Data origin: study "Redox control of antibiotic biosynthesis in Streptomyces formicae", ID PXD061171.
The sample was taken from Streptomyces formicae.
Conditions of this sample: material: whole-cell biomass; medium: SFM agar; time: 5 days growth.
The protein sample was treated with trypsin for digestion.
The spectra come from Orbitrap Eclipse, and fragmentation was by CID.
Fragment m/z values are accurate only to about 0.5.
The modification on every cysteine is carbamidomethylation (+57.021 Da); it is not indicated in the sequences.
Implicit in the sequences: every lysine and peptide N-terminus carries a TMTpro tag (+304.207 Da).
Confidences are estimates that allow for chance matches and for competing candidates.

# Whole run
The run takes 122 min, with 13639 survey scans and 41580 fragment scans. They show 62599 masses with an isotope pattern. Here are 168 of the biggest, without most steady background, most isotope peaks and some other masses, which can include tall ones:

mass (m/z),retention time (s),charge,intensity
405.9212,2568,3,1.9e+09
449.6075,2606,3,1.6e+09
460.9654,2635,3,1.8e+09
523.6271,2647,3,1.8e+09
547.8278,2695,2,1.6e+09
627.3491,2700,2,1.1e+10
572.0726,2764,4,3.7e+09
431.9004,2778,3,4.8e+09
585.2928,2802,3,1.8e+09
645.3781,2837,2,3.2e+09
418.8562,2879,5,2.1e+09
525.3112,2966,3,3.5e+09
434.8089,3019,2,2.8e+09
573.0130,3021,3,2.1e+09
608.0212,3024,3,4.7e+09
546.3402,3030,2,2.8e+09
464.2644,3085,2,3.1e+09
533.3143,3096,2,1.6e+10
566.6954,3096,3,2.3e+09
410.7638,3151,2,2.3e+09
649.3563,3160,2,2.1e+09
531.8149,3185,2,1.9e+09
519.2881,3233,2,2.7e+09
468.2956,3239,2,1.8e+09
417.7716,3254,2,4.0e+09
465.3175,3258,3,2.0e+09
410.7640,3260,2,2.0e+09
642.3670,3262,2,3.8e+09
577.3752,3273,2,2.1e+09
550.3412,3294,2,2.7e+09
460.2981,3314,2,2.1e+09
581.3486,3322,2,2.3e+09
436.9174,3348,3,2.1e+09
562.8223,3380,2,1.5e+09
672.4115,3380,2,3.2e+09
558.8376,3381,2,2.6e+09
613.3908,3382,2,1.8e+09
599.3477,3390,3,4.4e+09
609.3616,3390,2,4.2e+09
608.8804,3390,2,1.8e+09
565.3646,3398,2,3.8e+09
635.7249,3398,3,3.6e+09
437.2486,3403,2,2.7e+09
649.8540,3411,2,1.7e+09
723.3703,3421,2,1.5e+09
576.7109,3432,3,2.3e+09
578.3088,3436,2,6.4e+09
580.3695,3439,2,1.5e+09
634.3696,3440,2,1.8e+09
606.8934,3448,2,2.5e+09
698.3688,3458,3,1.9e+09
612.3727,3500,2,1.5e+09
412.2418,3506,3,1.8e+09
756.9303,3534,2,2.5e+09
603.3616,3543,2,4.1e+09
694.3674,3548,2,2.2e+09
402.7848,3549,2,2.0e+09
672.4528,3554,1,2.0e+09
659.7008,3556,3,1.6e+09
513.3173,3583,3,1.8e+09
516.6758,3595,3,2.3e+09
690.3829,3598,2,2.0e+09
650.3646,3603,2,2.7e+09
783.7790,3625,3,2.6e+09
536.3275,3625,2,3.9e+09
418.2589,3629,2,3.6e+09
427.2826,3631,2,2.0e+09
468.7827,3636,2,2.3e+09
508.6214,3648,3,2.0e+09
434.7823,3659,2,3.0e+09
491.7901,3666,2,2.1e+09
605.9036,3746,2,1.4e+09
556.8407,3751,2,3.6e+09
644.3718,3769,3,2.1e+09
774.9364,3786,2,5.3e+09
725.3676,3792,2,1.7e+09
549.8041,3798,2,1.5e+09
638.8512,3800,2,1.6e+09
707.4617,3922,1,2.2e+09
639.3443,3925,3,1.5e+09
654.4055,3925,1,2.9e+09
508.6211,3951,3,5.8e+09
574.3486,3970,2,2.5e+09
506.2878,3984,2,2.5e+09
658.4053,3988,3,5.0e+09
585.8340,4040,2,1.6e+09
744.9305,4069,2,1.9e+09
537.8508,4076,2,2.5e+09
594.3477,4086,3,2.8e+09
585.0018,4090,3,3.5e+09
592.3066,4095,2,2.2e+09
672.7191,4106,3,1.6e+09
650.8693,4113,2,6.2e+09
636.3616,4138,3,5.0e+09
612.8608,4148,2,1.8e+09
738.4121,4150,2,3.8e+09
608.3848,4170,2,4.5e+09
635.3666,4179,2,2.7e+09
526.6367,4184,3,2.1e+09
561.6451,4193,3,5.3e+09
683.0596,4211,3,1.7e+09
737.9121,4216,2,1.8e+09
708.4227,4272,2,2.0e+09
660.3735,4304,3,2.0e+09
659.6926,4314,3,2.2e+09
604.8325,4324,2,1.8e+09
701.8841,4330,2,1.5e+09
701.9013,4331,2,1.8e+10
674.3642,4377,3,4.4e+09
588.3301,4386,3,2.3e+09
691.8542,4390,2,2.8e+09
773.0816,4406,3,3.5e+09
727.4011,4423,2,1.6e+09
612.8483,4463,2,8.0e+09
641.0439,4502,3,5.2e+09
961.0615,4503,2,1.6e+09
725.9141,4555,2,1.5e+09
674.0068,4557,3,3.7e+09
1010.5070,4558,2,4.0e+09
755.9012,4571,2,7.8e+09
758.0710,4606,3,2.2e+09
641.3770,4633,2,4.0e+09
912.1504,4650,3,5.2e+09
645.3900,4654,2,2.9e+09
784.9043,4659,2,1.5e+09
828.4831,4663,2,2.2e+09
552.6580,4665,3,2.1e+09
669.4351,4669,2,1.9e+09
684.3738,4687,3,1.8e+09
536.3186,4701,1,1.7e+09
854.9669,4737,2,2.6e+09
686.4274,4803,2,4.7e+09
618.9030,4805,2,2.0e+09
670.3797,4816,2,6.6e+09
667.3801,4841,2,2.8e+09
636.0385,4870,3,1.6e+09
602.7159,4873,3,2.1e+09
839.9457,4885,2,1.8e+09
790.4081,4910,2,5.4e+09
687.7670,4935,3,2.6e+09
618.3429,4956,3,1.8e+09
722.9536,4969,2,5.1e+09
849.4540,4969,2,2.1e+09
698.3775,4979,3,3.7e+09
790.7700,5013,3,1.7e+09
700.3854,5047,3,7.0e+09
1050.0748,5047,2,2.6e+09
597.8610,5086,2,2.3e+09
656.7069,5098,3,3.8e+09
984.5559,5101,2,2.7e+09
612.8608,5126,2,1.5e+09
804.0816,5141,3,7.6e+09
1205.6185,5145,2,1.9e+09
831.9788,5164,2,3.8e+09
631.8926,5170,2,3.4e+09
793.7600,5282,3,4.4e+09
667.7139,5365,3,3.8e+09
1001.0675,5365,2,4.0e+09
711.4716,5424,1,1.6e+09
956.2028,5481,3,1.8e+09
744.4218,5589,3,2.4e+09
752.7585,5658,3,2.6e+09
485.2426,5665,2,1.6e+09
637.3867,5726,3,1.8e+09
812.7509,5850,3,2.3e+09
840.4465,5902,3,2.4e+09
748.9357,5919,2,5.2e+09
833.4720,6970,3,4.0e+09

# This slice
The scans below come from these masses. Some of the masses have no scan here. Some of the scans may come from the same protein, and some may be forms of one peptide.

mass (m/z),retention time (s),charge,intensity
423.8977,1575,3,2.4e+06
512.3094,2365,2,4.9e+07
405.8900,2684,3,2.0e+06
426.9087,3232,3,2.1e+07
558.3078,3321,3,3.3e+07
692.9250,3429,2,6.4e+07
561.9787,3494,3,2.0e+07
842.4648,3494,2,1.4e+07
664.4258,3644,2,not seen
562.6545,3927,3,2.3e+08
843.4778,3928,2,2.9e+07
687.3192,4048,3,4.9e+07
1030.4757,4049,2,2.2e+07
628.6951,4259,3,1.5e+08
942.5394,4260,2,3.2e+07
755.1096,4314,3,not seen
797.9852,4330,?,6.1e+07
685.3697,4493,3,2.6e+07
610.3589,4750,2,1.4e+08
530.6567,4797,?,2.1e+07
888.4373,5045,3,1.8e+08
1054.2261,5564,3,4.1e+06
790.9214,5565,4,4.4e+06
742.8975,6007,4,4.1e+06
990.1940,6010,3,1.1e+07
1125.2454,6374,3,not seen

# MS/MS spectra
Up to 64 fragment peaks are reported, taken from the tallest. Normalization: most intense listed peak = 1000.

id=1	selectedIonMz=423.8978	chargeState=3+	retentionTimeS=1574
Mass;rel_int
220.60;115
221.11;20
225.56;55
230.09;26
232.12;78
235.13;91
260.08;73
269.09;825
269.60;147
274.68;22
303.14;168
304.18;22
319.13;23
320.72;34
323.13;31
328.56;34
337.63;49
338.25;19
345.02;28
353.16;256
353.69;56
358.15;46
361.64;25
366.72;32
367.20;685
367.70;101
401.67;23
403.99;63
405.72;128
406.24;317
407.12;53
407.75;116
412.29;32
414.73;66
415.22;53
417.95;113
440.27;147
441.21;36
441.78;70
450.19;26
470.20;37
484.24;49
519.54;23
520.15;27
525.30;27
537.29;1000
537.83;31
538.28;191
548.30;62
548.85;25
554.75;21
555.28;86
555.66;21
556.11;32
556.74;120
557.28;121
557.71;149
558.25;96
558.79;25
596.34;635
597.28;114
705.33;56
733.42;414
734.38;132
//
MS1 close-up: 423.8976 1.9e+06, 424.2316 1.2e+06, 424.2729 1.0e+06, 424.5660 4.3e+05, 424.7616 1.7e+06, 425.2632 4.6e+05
Candidates: {"YGAHPHAGR": "98%"}
From: Probable succinyl-diaminopimelate desuccinylase (KY5_0940c, A0A291Q371)
Ions assigned:
mz,ion
220.60,y4 2+
232.12,y2
269.09,y5 2+
303.14,y3
367.20,b4 2+
401.67,y8 2+
417.95,p-H2O 3+
440.27,y4 or a1
484.24,b6 2+
525.30,b2
537.29,y5
548.30,b8 2+
596.34,b3
597.28,b3 M+1
733.42,b4
734.38,b4 M+1

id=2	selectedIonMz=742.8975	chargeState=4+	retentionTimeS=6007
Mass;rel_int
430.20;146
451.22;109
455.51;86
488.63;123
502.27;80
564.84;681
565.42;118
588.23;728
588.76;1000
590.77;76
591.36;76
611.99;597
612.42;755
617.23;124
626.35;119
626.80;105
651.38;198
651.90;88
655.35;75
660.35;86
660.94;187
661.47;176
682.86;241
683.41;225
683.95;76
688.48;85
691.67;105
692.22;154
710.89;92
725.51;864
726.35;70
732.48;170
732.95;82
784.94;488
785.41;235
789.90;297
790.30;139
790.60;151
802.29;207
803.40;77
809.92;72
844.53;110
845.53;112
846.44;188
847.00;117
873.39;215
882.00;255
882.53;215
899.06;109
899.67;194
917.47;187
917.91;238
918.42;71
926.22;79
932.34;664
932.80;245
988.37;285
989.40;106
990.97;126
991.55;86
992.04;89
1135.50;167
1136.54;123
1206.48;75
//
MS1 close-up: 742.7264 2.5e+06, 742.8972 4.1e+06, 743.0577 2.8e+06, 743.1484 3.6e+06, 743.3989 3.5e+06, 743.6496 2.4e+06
Candidates: {"ATAHLDAPVAIVDLAAFDANADDLVR": "99%"}
From: L-gulono-1,4-lactone oxidase (KY5_1402, A0A291Q3T0)
Ions assigned:
mz,ion
502.27,y4
590.77,b9 2+
617.23,y5
626.35,b10 2+
682.86,b11 2+
688.48,y6
732.48,b12 2+
789.90,b13 2+
802.29,y7
803.40,y7 M+1
846.44,b14 2+
873.39,y8
882.00,b15 2+
917.91,b16 2+
988.37,y9
989.40,y9 M+1
990.97,b17 2+
1135.50,y10
1136.54,y10 M+1
1206.48,y11

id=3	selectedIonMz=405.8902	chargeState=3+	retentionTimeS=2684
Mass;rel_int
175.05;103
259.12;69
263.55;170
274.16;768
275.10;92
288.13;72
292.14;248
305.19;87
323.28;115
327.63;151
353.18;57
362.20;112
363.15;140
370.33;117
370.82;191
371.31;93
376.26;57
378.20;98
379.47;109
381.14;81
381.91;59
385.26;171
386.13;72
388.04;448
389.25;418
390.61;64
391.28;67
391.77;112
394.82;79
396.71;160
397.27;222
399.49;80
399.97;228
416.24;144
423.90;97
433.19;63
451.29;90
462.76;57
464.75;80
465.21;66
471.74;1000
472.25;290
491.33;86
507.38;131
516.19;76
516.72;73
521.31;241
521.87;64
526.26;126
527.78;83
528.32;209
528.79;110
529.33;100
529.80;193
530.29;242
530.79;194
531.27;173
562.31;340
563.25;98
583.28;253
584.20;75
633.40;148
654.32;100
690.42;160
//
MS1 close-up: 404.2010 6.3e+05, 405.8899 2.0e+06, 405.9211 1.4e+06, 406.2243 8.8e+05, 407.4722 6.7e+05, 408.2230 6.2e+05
Candidates: {"WAAGHDVR": "99%"}
From: DNA polymerase IV (dinB, A0A291Q3Q2)
Ions assigned:
mz,ion
175.05,y1
263.55,y4 2+
274.16,y2
292.14,y5 2+
327.63,y6 2+
363.15,y7 2+
389.25,y3
462.76,b6-H2O 2+
471.74,b6 2+
491.33,b1
521.31,b7 2+
526.26,y4
562.31,b2
563.25,b2 M+1
583.28,y5
584.20,y5 M+1
633.40,b3
654.32,y6
690.42,b4

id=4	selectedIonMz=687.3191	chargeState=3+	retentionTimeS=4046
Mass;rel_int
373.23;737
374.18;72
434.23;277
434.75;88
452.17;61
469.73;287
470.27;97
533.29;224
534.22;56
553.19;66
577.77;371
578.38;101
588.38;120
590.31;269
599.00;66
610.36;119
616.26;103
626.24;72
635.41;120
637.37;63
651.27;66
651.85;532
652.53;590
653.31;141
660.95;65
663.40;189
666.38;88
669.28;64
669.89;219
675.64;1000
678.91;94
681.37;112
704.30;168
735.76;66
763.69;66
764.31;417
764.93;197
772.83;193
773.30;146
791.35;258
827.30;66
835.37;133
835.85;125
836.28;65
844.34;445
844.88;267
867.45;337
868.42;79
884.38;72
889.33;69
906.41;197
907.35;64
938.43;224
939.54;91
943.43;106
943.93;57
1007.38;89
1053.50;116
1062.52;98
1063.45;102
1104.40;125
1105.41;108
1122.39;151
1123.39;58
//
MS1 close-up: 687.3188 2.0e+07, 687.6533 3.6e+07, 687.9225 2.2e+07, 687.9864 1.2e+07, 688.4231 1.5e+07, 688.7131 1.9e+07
Candidates: {"FGTAWADTDSNGCPTR": "99%"}
From: GmrSD restriction endonucleases C-terminal domain-containing protein (KY5_3305c, A0A291QA12)
Ions assigned:
mz,ion
373.23,y3
374.18,y3 M+1
452.17,b1
533.29,y4
534.22,y4 M+1
577.77,b8 2+
588.38,y11-H2O 2+
590.31,y5
610.36,b3
635.41,b9 2+
663.40,b4-H2O
669.89,b10-H2O 2+
678.91,b10 2+
681.37,b4
704.30,y6
735.76,b11 2+
764.31,b12 2+
773.30,y7-H2O
791.35,y7
835.37,b13-H2O 2+
844.34,b13 2+
867.45,b5
868.42,b5 M+1
889.33,y8-NH3
906.41,y8
907.35,y8 M+1
938.43,b6
939.54,b6 M+1
943.43,b15 2+
1007.38,y9
1053.50,b7
1104.40,y10-H2O
1105.41,y10-H2O M+1
1122.39,y10
1123.39,y10 M+1

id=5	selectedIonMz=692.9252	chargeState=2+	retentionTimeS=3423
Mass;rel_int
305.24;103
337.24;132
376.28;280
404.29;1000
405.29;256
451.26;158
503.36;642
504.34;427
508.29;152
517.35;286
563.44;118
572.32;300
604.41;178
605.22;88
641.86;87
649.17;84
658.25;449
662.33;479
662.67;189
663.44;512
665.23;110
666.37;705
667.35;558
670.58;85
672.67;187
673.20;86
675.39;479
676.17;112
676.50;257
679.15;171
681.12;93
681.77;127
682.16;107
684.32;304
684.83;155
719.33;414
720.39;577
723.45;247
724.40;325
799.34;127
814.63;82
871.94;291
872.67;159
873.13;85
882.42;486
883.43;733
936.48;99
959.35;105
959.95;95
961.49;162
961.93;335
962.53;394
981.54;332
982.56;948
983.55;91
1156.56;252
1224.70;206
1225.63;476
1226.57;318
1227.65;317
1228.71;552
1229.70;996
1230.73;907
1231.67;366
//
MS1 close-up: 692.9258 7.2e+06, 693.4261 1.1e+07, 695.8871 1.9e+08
Candidates: {"VVYGPGGK": "99%"}
From: Probable succinyl-diaminopimelate desuccinylase (KY5_0940c, A0A291Q371)
Ions assigned:
mz,ion
376.28,a1
404.29,b1
405.29,b1 M+1
451.26,y1
503.36,b2
508.29,y2
662.33,y4
666.37,b3
719.33,y5
723.45,b4
882.42,y6
981.54,y7

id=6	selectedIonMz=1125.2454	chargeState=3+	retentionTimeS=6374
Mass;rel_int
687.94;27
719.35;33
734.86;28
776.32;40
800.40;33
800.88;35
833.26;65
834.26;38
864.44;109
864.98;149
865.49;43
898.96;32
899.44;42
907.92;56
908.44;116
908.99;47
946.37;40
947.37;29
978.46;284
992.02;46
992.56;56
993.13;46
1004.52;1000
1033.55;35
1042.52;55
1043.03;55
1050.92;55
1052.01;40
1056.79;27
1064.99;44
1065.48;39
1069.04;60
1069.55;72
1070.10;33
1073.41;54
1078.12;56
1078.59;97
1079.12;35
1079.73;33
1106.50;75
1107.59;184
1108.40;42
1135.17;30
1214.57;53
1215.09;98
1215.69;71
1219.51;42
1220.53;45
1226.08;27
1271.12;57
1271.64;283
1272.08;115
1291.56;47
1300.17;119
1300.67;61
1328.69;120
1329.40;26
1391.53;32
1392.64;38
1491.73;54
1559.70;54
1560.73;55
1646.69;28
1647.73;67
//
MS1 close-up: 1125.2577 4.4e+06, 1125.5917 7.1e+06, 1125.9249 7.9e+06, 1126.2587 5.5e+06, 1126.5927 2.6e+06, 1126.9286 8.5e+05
Candidates: {"DGADLLFVHTLLQSPATALCLGGPTQGEST": "90%"}
From: Putative DNA-binding protein (KY5_7143, A0A291QKD8)
Ions assigned:
mz,ion
719.35,y7
833.26,y9
834.26,y9 M+1
864.98,b13 2+
908.44,b14 2+
946.37,y10
947.37,y10 M+1
1078.59,b18 2+
1106.50,y11
1107.59,a8
1215.09,b20 2+
1219.51,y12
1271.64,b21 2+
1328.69,b23 2+
1391.53,y14
1559.70,y16
1560.73,y16 M+1
1646.69,y17

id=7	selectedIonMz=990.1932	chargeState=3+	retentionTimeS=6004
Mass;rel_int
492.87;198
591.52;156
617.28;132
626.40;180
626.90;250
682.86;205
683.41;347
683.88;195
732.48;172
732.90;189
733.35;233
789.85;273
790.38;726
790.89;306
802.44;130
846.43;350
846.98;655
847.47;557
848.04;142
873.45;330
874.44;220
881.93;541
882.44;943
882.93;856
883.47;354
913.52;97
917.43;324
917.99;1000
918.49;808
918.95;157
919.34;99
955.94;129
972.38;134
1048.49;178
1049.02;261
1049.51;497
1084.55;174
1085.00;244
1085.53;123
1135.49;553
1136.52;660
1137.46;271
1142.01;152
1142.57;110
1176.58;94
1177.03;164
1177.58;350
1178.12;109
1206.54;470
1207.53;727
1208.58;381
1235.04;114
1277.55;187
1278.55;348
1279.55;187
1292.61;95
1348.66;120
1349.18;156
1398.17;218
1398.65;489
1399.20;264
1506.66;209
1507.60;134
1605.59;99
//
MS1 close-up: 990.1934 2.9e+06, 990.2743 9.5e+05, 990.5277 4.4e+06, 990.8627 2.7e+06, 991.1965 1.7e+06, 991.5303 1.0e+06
Same neutral mass as scan 2, at another charge and at about the same time. Recurring here: scan 2's b13 2+, b15 2+, b16 2+, y5, y7, y8, y10 and y11.
Candidates: {"ATAHLDAPVAIVDLAAFDANADDLVR": "99%"}
From: L-gulono-1,4-lactone oxidase (KY5_1402, A0A291Q3T0)
Ions assigned:
mz,ion
492.87,b7 2+
617.28,y5
626.40,b10 2+
682.86,b11 2+
732.48,b12 2+
790.38,b13 2+
802.44,y7
846.98,b14 2+
873.45,y8
874.44,y8 M+1
882.44,b15 2+
913.52,b6
917.99,b16 2+
1049.02,b18 2+
1084.55,b19 2+
1135.49,y10
1142.57,y22 2+
1177.03,b21 2+
1206.54,y11
1277.55,y12
1348.66,b24 2+
1398.17,b25 2+

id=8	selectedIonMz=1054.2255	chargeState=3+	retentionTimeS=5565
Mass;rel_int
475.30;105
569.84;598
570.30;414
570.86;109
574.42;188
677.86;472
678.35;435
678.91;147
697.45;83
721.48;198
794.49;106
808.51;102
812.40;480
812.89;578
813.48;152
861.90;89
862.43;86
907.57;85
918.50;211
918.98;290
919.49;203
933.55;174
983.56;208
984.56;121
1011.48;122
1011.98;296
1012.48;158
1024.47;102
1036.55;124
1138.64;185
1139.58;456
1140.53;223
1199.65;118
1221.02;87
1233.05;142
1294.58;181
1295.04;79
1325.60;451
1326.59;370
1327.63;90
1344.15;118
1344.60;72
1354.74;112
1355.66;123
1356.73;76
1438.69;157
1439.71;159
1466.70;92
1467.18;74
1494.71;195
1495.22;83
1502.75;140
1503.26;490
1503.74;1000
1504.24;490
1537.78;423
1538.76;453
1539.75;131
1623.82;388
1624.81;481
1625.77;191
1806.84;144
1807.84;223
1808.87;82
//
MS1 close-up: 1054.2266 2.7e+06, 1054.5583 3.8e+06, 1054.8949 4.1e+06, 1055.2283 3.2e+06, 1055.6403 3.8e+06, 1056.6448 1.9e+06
Candidates: {"GIVFSSEDADIVPGDTN(+0.98)GLRDVFK": "98%"}
From: Protein TolB (KY5_5698, A0A291QGS9)
Ions assigned:
mz,ion
475.30,b2
569.84,y7 2+
574.42,b3
677.86,y9 2+
697.45,y3
721.48,b4
794.49,y4-H2O
808.51,b5
812.89,y12 2+
861.90,y13 2+
918.98,y14 2+
1011.48,y16 2+
1012.48,b17 2+
1024.47,b7
1138.64,y7
1139.58,b8
1140.53,b8 M+1
1221.02,y20 2+
1233.05,b21 2+
1294.58,y21 2+
1325.60,b10
1326.59,b10 M+1
1344.15,y22 2+
1354.74,y9
1355.66,b23 2+
1438.69,b11
1439.71,b11 M+1
1537.78,b12
1538.76,b12 M+1
1623.82,y12
1624.81,y12 M+1
1806.84,b15

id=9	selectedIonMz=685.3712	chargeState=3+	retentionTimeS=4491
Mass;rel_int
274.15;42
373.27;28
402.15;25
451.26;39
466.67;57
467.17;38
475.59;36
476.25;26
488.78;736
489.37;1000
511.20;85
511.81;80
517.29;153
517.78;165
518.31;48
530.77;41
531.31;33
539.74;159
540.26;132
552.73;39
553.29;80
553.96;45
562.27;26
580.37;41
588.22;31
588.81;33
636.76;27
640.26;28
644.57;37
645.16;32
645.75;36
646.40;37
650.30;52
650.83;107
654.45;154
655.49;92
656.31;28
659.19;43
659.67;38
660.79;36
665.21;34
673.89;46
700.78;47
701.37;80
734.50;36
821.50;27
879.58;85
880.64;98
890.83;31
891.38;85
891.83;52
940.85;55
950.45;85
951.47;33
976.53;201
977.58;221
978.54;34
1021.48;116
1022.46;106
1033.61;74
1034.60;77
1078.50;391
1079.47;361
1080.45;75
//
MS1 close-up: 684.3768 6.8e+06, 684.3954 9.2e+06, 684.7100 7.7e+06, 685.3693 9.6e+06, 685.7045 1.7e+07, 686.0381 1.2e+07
Candidates: {"AWDGSEAGPPGAPALVVR": "99%"}
From: Cyclopropane-fatty-acyl-phospholipid synthase (KY5_3287c, A0A291QA03)
Ions assigned:
mz,ion
274.15,y2
373.27,y3
488.78,y10 2+
511.20,b7 2+
517.78,y11 2+
539.74,b8 2+
553.29,y12 2+
562.27,b2
636.76,b10 2+
654.45,y6
734.50,b4
821.50,b5
879.58,y9
891.38,b16 2+
950.45,b6
951.47,b6 M+1
976.53,y10
1021.48,b7
1033.61,y11
1078.50,b8

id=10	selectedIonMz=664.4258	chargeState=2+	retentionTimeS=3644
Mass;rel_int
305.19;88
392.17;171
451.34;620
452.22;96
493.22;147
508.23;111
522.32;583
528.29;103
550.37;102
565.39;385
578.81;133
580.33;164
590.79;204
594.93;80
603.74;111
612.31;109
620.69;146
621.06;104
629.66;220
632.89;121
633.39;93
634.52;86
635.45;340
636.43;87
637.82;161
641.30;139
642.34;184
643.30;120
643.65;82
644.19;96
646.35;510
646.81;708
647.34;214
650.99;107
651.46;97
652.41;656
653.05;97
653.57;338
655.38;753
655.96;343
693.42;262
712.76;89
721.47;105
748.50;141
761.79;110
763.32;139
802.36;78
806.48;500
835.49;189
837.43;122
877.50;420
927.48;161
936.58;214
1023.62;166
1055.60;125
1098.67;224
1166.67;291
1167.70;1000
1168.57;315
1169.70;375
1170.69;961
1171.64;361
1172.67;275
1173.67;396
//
Candidates: {"STSLIAK": "99%"}
From: Polysaccharide chain length determinant N-terminal domain-containing protein (KY5_0163c, A0A291Q0G5)
Ions assigned:
mz,ion
392.17,b1
451.34,y1
452.22,y1 M+1
493.22,b2
522.32,y2
580.33,b3
635.45,y3
636.43,y3 M+1
655.38,p-H2O 2+
693.42,b4
748.50,y4
806.48,b5
835.49,y5
877.50,b6
936.58,y6

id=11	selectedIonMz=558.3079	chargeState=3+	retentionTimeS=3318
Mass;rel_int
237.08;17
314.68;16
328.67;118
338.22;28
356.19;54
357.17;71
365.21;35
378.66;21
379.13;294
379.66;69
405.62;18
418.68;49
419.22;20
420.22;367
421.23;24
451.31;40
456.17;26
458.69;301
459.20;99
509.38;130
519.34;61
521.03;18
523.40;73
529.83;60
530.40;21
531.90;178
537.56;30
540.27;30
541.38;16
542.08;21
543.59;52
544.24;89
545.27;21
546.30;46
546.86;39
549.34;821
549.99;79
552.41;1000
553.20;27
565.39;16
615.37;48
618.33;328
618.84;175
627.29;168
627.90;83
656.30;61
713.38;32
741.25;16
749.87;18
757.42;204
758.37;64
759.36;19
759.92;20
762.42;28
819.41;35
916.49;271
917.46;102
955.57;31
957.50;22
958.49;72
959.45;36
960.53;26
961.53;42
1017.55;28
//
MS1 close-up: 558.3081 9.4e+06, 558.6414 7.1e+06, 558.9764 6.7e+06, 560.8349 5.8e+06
Candidates: {"DVHTPGFAGAVAAR": "99%"}
From: Phosphodiesterase (KY5_5653, A0A291QG54)
Ions assigned:
mz,ion
328.67,b3 2+
379.13,b4 2+
420.22,b1
421.23,b1 M+1
458.69,y10 2+
509.38,y11 2+
519.34,b2
529.83,b7 2+
544.24,y6
545.27,y6 M+1
552.41,p-H2O 3+
615.37,y7
618.33,y13-H2O 2+
627.29,y13 2+
656.30,b3
757.42,b4
758.37,b4 M+1
762.42,y8
819.41,y9
916.49,y10
917.46,y10 M+1
1017.55,y11

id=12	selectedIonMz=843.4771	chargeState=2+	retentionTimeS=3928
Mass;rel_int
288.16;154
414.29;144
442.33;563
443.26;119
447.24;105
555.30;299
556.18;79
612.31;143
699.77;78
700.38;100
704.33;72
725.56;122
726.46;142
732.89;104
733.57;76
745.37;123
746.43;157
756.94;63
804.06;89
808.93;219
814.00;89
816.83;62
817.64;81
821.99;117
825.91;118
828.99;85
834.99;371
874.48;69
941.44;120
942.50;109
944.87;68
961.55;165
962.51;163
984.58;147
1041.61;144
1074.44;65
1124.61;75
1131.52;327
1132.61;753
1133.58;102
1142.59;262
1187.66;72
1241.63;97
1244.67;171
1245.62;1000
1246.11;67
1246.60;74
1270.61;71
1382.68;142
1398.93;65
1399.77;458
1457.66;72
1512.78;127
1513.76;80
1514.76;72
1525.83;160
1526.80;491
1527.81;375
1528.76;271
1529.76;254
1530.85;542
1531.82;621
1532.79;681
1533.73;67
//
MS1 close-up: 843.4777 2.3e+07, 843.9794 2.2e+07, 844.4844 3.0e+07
Candidates: {"HLGLSEVTGAELR": "90%", "HIGLSEVAADTIR": "10%"}
Different peptides fit this precursor.
From: Aldo-keto reductase (KY5_2459c, A0A291Q7M1)
Ions assigned under the best match:
mz,ion
288.16,y2
414.29,a1
442.33,b1
443.26,b1 M+1
555.30,b2
556.18,b2 M+1
612.31,b3
699.77,b11 2+
725.56,b4
745.37,y7
874.48,y8
941.44,b6
961.55,y9
1074.44,y10
1124.61,b8-NH3
1131.52,y11
1244.67,y12
1398.93,b11

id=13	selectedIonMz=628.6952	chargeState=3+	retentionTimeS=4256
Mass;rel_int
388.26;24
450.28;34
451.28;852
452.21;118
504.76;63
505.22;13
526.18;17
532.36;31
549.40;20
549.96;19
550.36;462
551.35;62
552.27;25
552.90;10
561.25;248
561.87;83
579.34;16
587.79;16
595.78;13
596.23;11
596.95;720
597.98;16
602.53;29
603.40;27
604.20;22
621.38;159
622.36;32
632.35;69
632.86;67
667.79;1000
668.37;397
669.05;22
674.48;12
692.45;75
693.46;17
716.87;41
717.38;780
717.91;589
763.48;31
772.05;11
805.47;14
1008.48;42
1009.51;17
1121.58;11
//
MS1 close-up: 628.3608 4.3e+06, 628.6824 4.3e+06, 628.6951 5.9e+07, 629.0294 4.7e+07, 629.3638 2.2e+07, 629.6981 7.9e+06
Candidates: {"YAQPDEIAAAVK": "99%"}
From: 3-oxoacyl-[acyl-carrier-protein] reductase (KY5_1720c, A0A291Q5D0)
Ions assigned:
mz,ion
451.28,y1
452.21,y1 M+1
504.76,b6 2+
532.36,y2-H2O
550.36,y2
551.35,y2 M+1
561.25,b7 2+ or y8 2+
596.95,b8 2+
621.38,y3
622.36,y3 M+1
632.35,b9 2+
667.79,b10 2+
692.45,y4
693.46,y4 M+1
717.38,b11 2+
763.48,y5
1008.48,b6
1009.51,b6 M+1
1121.58,b7

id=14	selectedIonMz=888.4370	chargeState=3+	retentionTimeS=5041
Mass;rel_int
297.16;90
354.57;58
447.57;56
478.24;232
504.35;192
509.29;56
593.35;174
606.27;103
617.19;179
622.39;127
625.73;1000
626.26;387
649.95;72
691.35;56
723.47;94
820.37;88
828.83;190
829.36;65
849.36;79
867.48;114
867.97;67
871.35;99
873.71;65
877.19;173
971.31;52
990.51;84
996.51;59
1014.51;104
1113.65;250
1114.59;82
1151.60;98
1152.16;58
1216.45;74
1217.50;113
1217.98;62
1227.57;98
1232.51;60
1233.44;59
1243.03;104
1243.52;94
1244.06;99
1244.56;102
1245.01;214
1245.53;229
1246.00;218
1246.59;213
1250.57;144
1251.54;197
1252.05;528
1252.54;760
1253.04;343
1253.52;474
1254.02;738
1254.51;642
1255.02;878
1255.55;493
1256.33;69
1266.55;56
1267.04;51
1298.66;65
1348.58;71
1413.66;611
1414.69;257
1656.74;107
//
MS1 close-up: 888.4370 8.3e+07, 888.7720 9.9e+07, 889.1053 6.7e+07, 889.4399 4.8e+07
Candidates: {"GFLTGSFVNADNELGEDDFRR": "99%"}
From: Aldo-keto reductase (KY5_2459c, A0A291Q7M1)
Ions assigned:
mz,ion
297.16,y4 2+
354.57,y5 2+
447.57,y7 2+
478.24,y3
504.35,y8 2+
509.29,b2
593.35,y4
622.39,b3
625.73,y10 2+
649.95,b10 2+
691.35,y5-NH3
723.47,b4
828.83,b13 2+
867.48,b6
990.51,y8-NH3
996.51,b7-H2O
1014.51,b7
1113.65,b8
1114.59,b8 M+1
1151.60,y20 2+
1227.57,b9
1232.51,y10-H2O
1245.53,b20 2+
1250.57,y10
1298.66,b10
1348.58,y11-NH3
1413.66,b11
1414.69,b11 M+1
1656.74,b13

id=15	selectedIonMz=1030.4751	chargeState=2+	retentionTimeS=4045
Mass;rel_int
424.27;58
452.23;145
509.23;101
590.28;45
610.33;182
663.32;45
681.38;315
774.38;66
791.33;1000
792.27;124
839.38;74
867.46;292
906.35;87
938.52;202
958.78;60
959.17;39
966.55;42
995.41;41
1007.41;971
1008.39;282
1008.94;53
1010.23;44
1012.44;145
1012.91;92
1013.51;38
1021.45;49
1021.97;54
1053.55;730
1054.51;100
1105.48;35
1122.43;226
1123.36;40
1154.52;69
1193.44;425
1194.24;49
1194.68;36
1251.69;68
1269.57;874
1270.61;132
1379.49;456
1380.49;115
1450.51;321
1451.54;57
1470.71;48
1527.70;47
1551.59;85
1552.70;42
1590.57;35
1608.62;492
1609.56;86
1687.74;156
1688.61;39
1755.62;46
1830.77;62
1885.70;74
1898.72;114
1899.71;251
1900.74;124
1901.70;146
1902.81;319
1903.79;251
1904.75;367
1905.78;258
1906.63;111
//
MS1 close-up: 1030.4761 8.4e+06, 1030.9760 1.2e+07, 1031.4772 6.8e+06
The same neutral mass as scan 4, at another charge and at about the same time. Shared peaks include that scan's b5, b6, b7, y5, y7, y8, y9 and y10.
Candidates: {"FGTAWADTDSNGCPTR": "99%"}
From: GmrSD restriction endonucleases C-terminal domain-containing protein (KY5_3305c, A0A291QA12)
Ions assigned:
mz,ion
424.27,a1
452.23,b1
509.23,b2
590.28,y5
610.33,b3
663.32,b4-H2O
681.38,b4
774.38,y7-NH3
791.33,y7
792.27,y7 M+1
839.38,a5
867.46,b5
906.35,y8
938.52,b6
1007.41,y9
1008.39,y9 M+1
1021.45,p-H2O 2+
1053.55,b7
1054.51,b7 M+1
1105.48,y10-NH3
1122.43,y10
1123.36,y10 M+1
1154.52,b8
1193.44,y11
1194.24,y11 M+1
1251.69,b9-H2O
1269.57,b9
1270.61,b9 M+1
1379.49,y12
1380.49,y12 M+1
1450.51,y13
1451.54,y13 M+1
1470.71,b11
1527.70,b12
1551.59,y14
1552.70,y14 M+1
1590.57,y15-H2O
1608.62,y15
1609.56,y15 M+1
1687.74,b13
1688.61,b13 M+1
1885.70,b15

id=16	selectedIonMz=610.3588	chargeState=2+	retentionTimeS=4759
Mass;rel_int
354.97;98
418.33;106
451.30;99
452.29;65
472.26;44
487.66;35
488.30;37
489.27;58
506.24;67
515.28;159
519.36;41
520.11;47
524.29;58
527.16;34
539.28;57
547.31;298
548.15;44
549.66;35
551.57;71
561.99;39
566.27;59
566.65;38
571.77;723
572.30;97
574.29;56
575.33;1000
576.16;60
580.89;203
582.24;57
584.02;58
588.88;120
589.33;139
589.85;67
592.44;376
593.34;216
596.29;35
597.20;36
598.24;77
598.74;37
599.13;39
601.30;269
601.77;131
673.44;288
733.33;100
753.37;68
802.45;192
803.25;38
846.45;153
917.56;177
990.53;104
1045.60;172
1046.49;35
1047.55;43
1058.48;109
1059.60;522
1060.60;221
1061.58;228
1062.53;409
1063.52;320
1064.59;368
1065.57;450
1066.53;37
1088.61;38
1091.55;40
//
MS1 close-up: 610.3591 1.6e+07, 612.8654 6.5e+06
Candidates: {"LEWLAQR": "98%"}
From: J domain-containing protein (J4032_00335, A0ABY3WHV4)
Ions assigned:
mz,ion
418.33,b1
519.36,a2
547.31,b2
548.15,b2 M+1
601.30,p-H2O 2+
673.44,y5
733.33,b3
802.45,y6
803.25,y6 M+1
846.45,b4
917.56,b5
1045.60,b6
1046.49,b6 M+1

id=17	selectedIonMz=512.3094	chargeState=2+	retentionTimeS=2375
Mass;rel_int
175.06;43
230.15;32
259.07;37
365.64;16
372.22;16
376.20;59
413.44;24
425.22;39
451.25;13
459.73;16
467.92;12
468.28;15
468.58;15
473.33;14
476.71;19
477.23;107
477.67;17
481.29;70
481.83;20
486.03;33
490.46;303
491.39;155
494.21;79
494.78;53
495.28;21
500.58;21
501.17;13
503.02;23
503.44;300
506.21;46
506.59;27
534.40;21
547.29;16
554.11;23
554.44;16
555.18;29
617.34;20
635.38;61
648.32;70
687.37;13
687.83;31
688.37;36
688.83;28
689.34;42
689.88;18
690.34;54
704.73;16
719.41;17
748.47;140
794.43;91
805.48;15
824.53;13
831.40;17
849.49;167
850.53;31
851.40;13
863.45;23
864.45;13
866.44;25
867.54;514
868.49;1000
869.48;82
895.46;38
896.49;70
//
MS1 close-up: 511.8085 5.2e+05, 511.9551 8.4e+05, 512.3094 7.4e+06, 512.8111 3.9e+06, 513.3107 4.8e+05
Candidates: {"ATGTLTR": "99%"}
From: Protein TolB (KY5_5698, A0A291QGS9)
Ions assigned:
mz,ion
175.06,y1
259.07,y2-NH3
376.20,b1
477.23,b2
490.46,y4
503.44,p-H2O 2+
506.21,a3
534.40,b3
635.38,b4
648.32,y6
748.47,b5
849.49,b6
850.53,b6 M+1

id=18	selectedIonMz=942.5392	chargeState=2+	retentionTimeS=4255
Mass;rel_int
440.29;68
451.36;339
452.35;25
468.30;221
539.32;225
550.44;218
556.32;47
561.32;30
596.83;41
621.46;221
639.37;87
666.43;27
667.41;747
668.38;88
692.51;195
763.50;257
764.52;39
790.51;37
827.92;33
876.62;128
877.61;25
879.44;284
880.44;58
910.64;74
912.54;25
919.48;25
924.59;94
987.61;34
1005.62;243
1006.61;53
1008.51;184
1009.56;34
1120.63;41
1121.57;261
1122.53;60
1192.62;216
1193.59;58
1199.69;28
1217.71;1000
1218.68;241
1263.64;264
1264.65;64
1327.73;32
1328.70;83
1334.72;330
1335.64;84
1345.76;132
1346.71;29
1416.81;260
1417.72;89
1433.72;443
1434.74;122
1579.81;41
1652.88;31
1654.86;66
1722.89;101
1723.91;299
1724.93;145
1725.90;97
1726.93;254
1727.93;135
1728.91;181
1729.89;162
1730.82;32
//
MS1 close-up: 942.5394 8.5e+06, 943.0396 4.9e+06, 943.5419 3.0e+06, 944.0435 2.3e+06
The same neutral mass as scan 13, in a different charge state and at about the same time. Shared peaks include scan 13's b6, b7, y1, y2, y3, y4 and y5.
Candidates: {"YAQPDEIAAAVK": "99%"}
From: 3-oxoacyl-[acyl-carrier-protein] reductase (KY5_1720c, A0A291Q5D0)
Ions assigned:
mz,ion
440.29,a1
451.36,y1
452.35,y1 M+1
468.30,b1
539.32,b2
550.44,y2
621.46,y3
639.37,a3
667.41,b3
668.38,b3 M+1
692.51,y4
763.50,y5
876.62,y6
877.61,y6 M+1
879.44,b5
880.44,b5 M+1
987.61,y7-H2O
1005.62,y7
1006.61,y7 M+1
1008.51,b6
1009.56,b6 M+1
1120.63,y8
1121.57,b7
1122.53,b7 M+1
1192.62,b8
1193.59,b8 M+1
1199.69,y9-H2O
1217.71,y9
1218.68,y9 M+1
1263.64,b9
1264.65,b9 M+1
1327.73,y10-H2O
1328.70,y10-NH3
1334.72,b10
1335.64,b10 M+1
1345.76,y10
1346.71,y10 M+1
1416.81,y11
1417.72,y11 M+1
1433.72,b11
1434.74,b11 M+1

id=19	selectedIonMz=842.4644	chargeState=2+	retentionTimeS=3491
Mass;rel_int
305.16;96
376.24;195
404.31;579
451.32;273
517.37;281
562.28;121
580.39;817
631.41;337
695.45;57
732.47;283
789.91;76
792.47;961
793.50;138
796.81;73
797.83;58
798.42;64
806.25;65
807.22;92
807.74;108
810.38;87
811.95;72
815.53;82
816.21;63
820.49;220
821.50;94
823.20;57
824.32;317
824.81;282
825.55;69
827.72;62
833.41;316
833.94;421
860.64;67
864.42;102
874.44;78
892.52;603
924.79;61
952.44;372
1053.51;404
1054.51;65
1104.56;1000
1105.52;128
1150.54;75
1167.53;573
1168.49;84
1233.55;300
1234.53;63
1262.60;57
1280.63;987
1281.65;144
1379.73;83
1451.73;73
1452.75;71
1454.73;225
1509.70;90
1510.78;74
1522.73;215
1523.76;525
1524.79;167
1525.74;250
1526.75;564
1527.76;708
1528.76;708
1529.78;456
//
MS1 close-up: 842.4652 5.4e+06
Candidates: {"VLNTCPDEK": "99%"}
From: GmrSD restriction endonucleases C-terminal domain-containing protein (KY5_3305c, A0A291QA12)
Ions assigned:
mz,ion
376.24,a1
404.31,b1
451.32,y1
517.37,b2
562.28,y2-H2O
580.39,y2
631.41,b3
695.45,y3
732.47,b4
792.47,y4
793.50,y4 M+1
833.94,p-H2O 2+
874.44,b5-H2O
892.52,b5
952.44,y5
1053.51,y6
1054.51,y6 M+1
1104.56,b7
1105.52,b7 M+1
1150.54,y7-NH3
1167.53,y7
1168.49,y7 M+1
1233.55,b8
1234.53,b8 M+1
1262.60,y8-H2O
1280.63,y8
1281.65,y8 M+1

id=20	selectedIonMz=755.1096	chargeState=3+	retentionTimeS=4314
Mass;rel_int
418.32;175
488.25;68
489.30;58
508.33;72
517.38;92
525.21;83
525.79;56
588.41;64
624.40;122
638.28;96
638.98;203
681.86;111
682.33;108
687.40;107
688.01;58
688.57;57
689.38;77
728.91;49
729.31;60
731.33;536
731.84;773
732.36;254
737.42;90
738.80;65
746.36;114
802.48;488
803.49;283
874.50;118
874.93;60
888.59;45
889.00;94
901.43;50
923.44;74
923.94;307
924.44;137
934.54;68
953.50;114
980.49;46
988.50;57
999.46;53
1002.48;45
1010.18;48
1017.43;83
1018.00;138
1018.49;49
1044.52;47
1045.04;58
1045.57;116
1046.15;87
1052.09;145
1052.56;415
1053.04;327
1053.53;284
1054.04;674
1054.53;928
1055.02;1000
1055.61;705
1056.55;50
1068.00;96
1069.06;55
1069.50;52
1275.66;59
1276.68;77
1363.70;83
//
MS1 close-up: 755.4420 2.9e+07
Candidates: {"IVAVDVSPEKEELAR": "99%"}
From: Putative alcohol dehydrogenase (Zinc-binding) (KY5_1574c, A0A291Q4R9)
Ions assigned:
mz,ion
418.32,b1
488.25,y4
517.38,b2
588.41,b3
638.28,y8 2+
681.86,y9 2+
687.40,b4
731.84,y10 2+
802.48,b5
803.49,b5 M+1
889.00,b11 2+
901.43,b6
923.94,y14 2+
953.50,b12 2+
988.50,b7
1045.57,b14 2+
1275.66,y8

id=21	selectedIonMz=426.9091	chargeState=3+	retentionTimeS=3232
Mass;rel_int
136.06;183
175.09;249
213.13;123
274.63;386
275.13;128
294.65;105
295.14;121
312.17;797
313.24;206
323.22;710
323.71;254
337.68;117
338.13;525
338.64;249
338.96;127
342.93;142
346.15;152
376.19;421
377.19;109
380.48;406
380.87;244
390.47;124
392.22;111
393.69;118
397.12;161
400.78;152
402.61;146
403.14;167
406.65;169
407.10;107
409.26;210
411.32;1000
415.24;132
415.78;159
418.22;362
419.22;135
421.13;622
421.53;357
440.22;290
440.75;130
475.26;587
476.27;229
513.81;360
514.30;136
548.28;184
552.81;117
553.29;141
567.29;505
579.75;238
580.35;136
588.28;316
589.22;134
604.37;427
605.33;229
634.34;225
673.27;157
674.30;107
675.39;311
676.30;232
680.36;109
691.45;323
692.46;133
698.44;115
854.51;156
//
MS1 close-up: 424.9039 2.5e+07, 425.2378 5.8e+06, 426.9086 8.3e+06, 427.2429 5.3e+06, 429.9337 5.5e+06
Candidates: {"AVESYLHR": "99%"}
From: Aminoglycoside phosphotransferase domain-containing protein (KY5_3774c, A0A291QAY2)
Ions assigned:
mz,ion
136.06,immonium Y
175.09,y1
213.13,y3 2+
294.65,y4 2+
312.17,y2
338.13,y5 2+
346.15,b4 2+
376.19,b1
377.19,b1 M+1
403.14,y6 2+
421.13,p-H2O 3+
475.26,b2
476.27,b2 M+1
553.29,b7 2+
588.28,y4
589.22,y4 M+1
604.37,b3
675.39,y5
691.45,b4
692.46,b4 M+1
854.51,b5

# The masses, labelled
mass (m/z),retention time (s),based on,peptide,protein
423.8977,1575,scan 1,YGAHPHAGR,Probable succinyl-diaminopimelate desuccinylase (A0A291Q371)
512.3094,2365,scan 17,ATGTLTR,Protein TolB (A0A291QGS9)
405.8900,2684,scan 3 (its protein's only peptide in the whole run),WAAGHDVR,dinB (rests on one peptide)
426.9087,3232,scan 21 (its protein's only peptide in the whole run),AVESYLHR,Aminoglycoside phosphotransferase domain-containing protein (A0A291QAY2) (rests on one peptide)
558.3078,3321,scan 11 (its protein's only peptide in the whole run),DVHTPGFAGAVAAR,Phosphodiesterase (A0A291QG54) (rests on one peptide)
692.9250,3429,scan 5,VVYGPGGK,Probable succinyl-diaminopimelate desuccinylase (A0A291Q371)
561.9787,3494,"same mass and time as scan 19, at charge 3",VLNTCPDEK,GmrSD restriction endonucleases C-terminal domain-containing protein (A0A291QA12)
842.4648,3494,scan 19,VLNTCPDEK,GmrSD restriction endonucleases C-terminal domain-containing protein (A0A291QA12)
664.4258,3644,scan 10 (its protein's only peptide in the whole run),STSLIAK,Polysaccharide chain length determinant N-terminal domain-containing protein (A0A291Q0G5) (rests on one peptide)
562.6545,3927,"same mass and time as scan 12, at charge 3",HLGLSEVTGAELR,Aldo-keto reductase (A0A291Q7M1)
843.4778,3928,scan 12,HLGLSEVTGAELR,Aldo-keto reductase (A0A291Q7M1)
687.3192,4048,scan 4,FGTAWADTDSNGCPTR,GmrSD restriction endonucleases C-terminal domain-containing protein (A0A291QA12)
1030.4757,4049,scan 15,FGTAWADTDSNGCPTR,GmrSD restriction endonucleases C-terminal domain-containing protein (A0A291QA12)
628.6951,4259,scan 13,YAQPDEIAAAVK,3-oxoacyl-[acyl-carrier-protein] reductase (A0A291Q5D0)
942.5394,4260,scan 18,YAQPDEIAAAVK,3-oxoacyl-[acyl-carrier-protein] reductase (A0A291Q5D0)
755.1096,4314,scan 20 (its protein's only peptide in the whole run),IVAVDVSPEKEELAR,Putative alcohol dehydrogenase (Zinc-binding) (A0A291Q4R9) (rests on one peptide)
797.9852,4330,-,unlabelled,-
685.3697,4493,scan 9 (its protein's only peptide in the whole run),AWDGSEAGPPGAPALVVR,Cyclopropane-fatty-acyl-phospholipid synthase (A0A291QA03) (rests on one peptide)
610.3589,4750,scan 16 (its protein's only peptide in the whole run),LEWLAQR,J domain-containing protein (A0ABY3WHV4) (rests on one peptide)
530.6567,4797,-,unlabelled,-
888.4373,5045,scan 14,GFLTGSFVNADNELGEDDFRR,Aldo-keto reductase (A0A291Q7M1)
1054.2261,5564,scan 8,GIVFSSEDADIVPGDTN(+0.98)GLRDVFK,Protein TolB (A0A291QGS9)
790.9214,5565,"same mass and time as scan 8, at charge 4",GIVFSSEDADIVPGDTN(+0.98)GLRDVFK,Protein TolB (A0A291QGS9)
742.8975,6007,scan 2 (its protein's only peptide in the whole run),ATAHLDAPVAIVDLAAFDANADDLVR,"L-gulono-1,4-lactone oxidase (A0A291Q3T0) (rests on one peptide)"
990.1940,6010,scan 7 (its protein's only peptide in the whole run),ATAHLDAPVAIVDLAAFDANADDLVR,"L-gulono-1,4-lactone oxidase (A0A291Q3T0) (rests on one peptide)"
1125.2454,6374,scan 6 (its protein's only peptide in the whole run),DGADLLFVHTLLQSPATALCLGGPTQGEST,Putative DNA-binding protein (A0A291QKD8) (rests on one peptide)

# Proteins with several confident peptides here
- Scans 1 and 5: 2 peptides of Probable succinyl-diaminopimelate desuccinylase (KY5_0940c, A0A291Q371). These scans cover residues 237-245 and 362-369 of its 422 residues.
- Scans 4, 15 and 19: 2 peptides of GmrSD restriction endonucleases C-terminal domain-containing protein (KY5_3305c, A0A291QA12). These scans cover residues 68-83 and 217-225 of its 242 residues.
- Scans 8 and 17: 2 peptides of Protein TolB (KY5_5698, A0A291QGS9). These scans cover residues 240-246 and 337-360 of its 364 residues.
- Scans 12 and 14: 2 peptides of Aldo-keto reductase (KY5_2459c, A0A291Q7M1). These scans cover residues 171-183 and 229-249 of its 357 residues.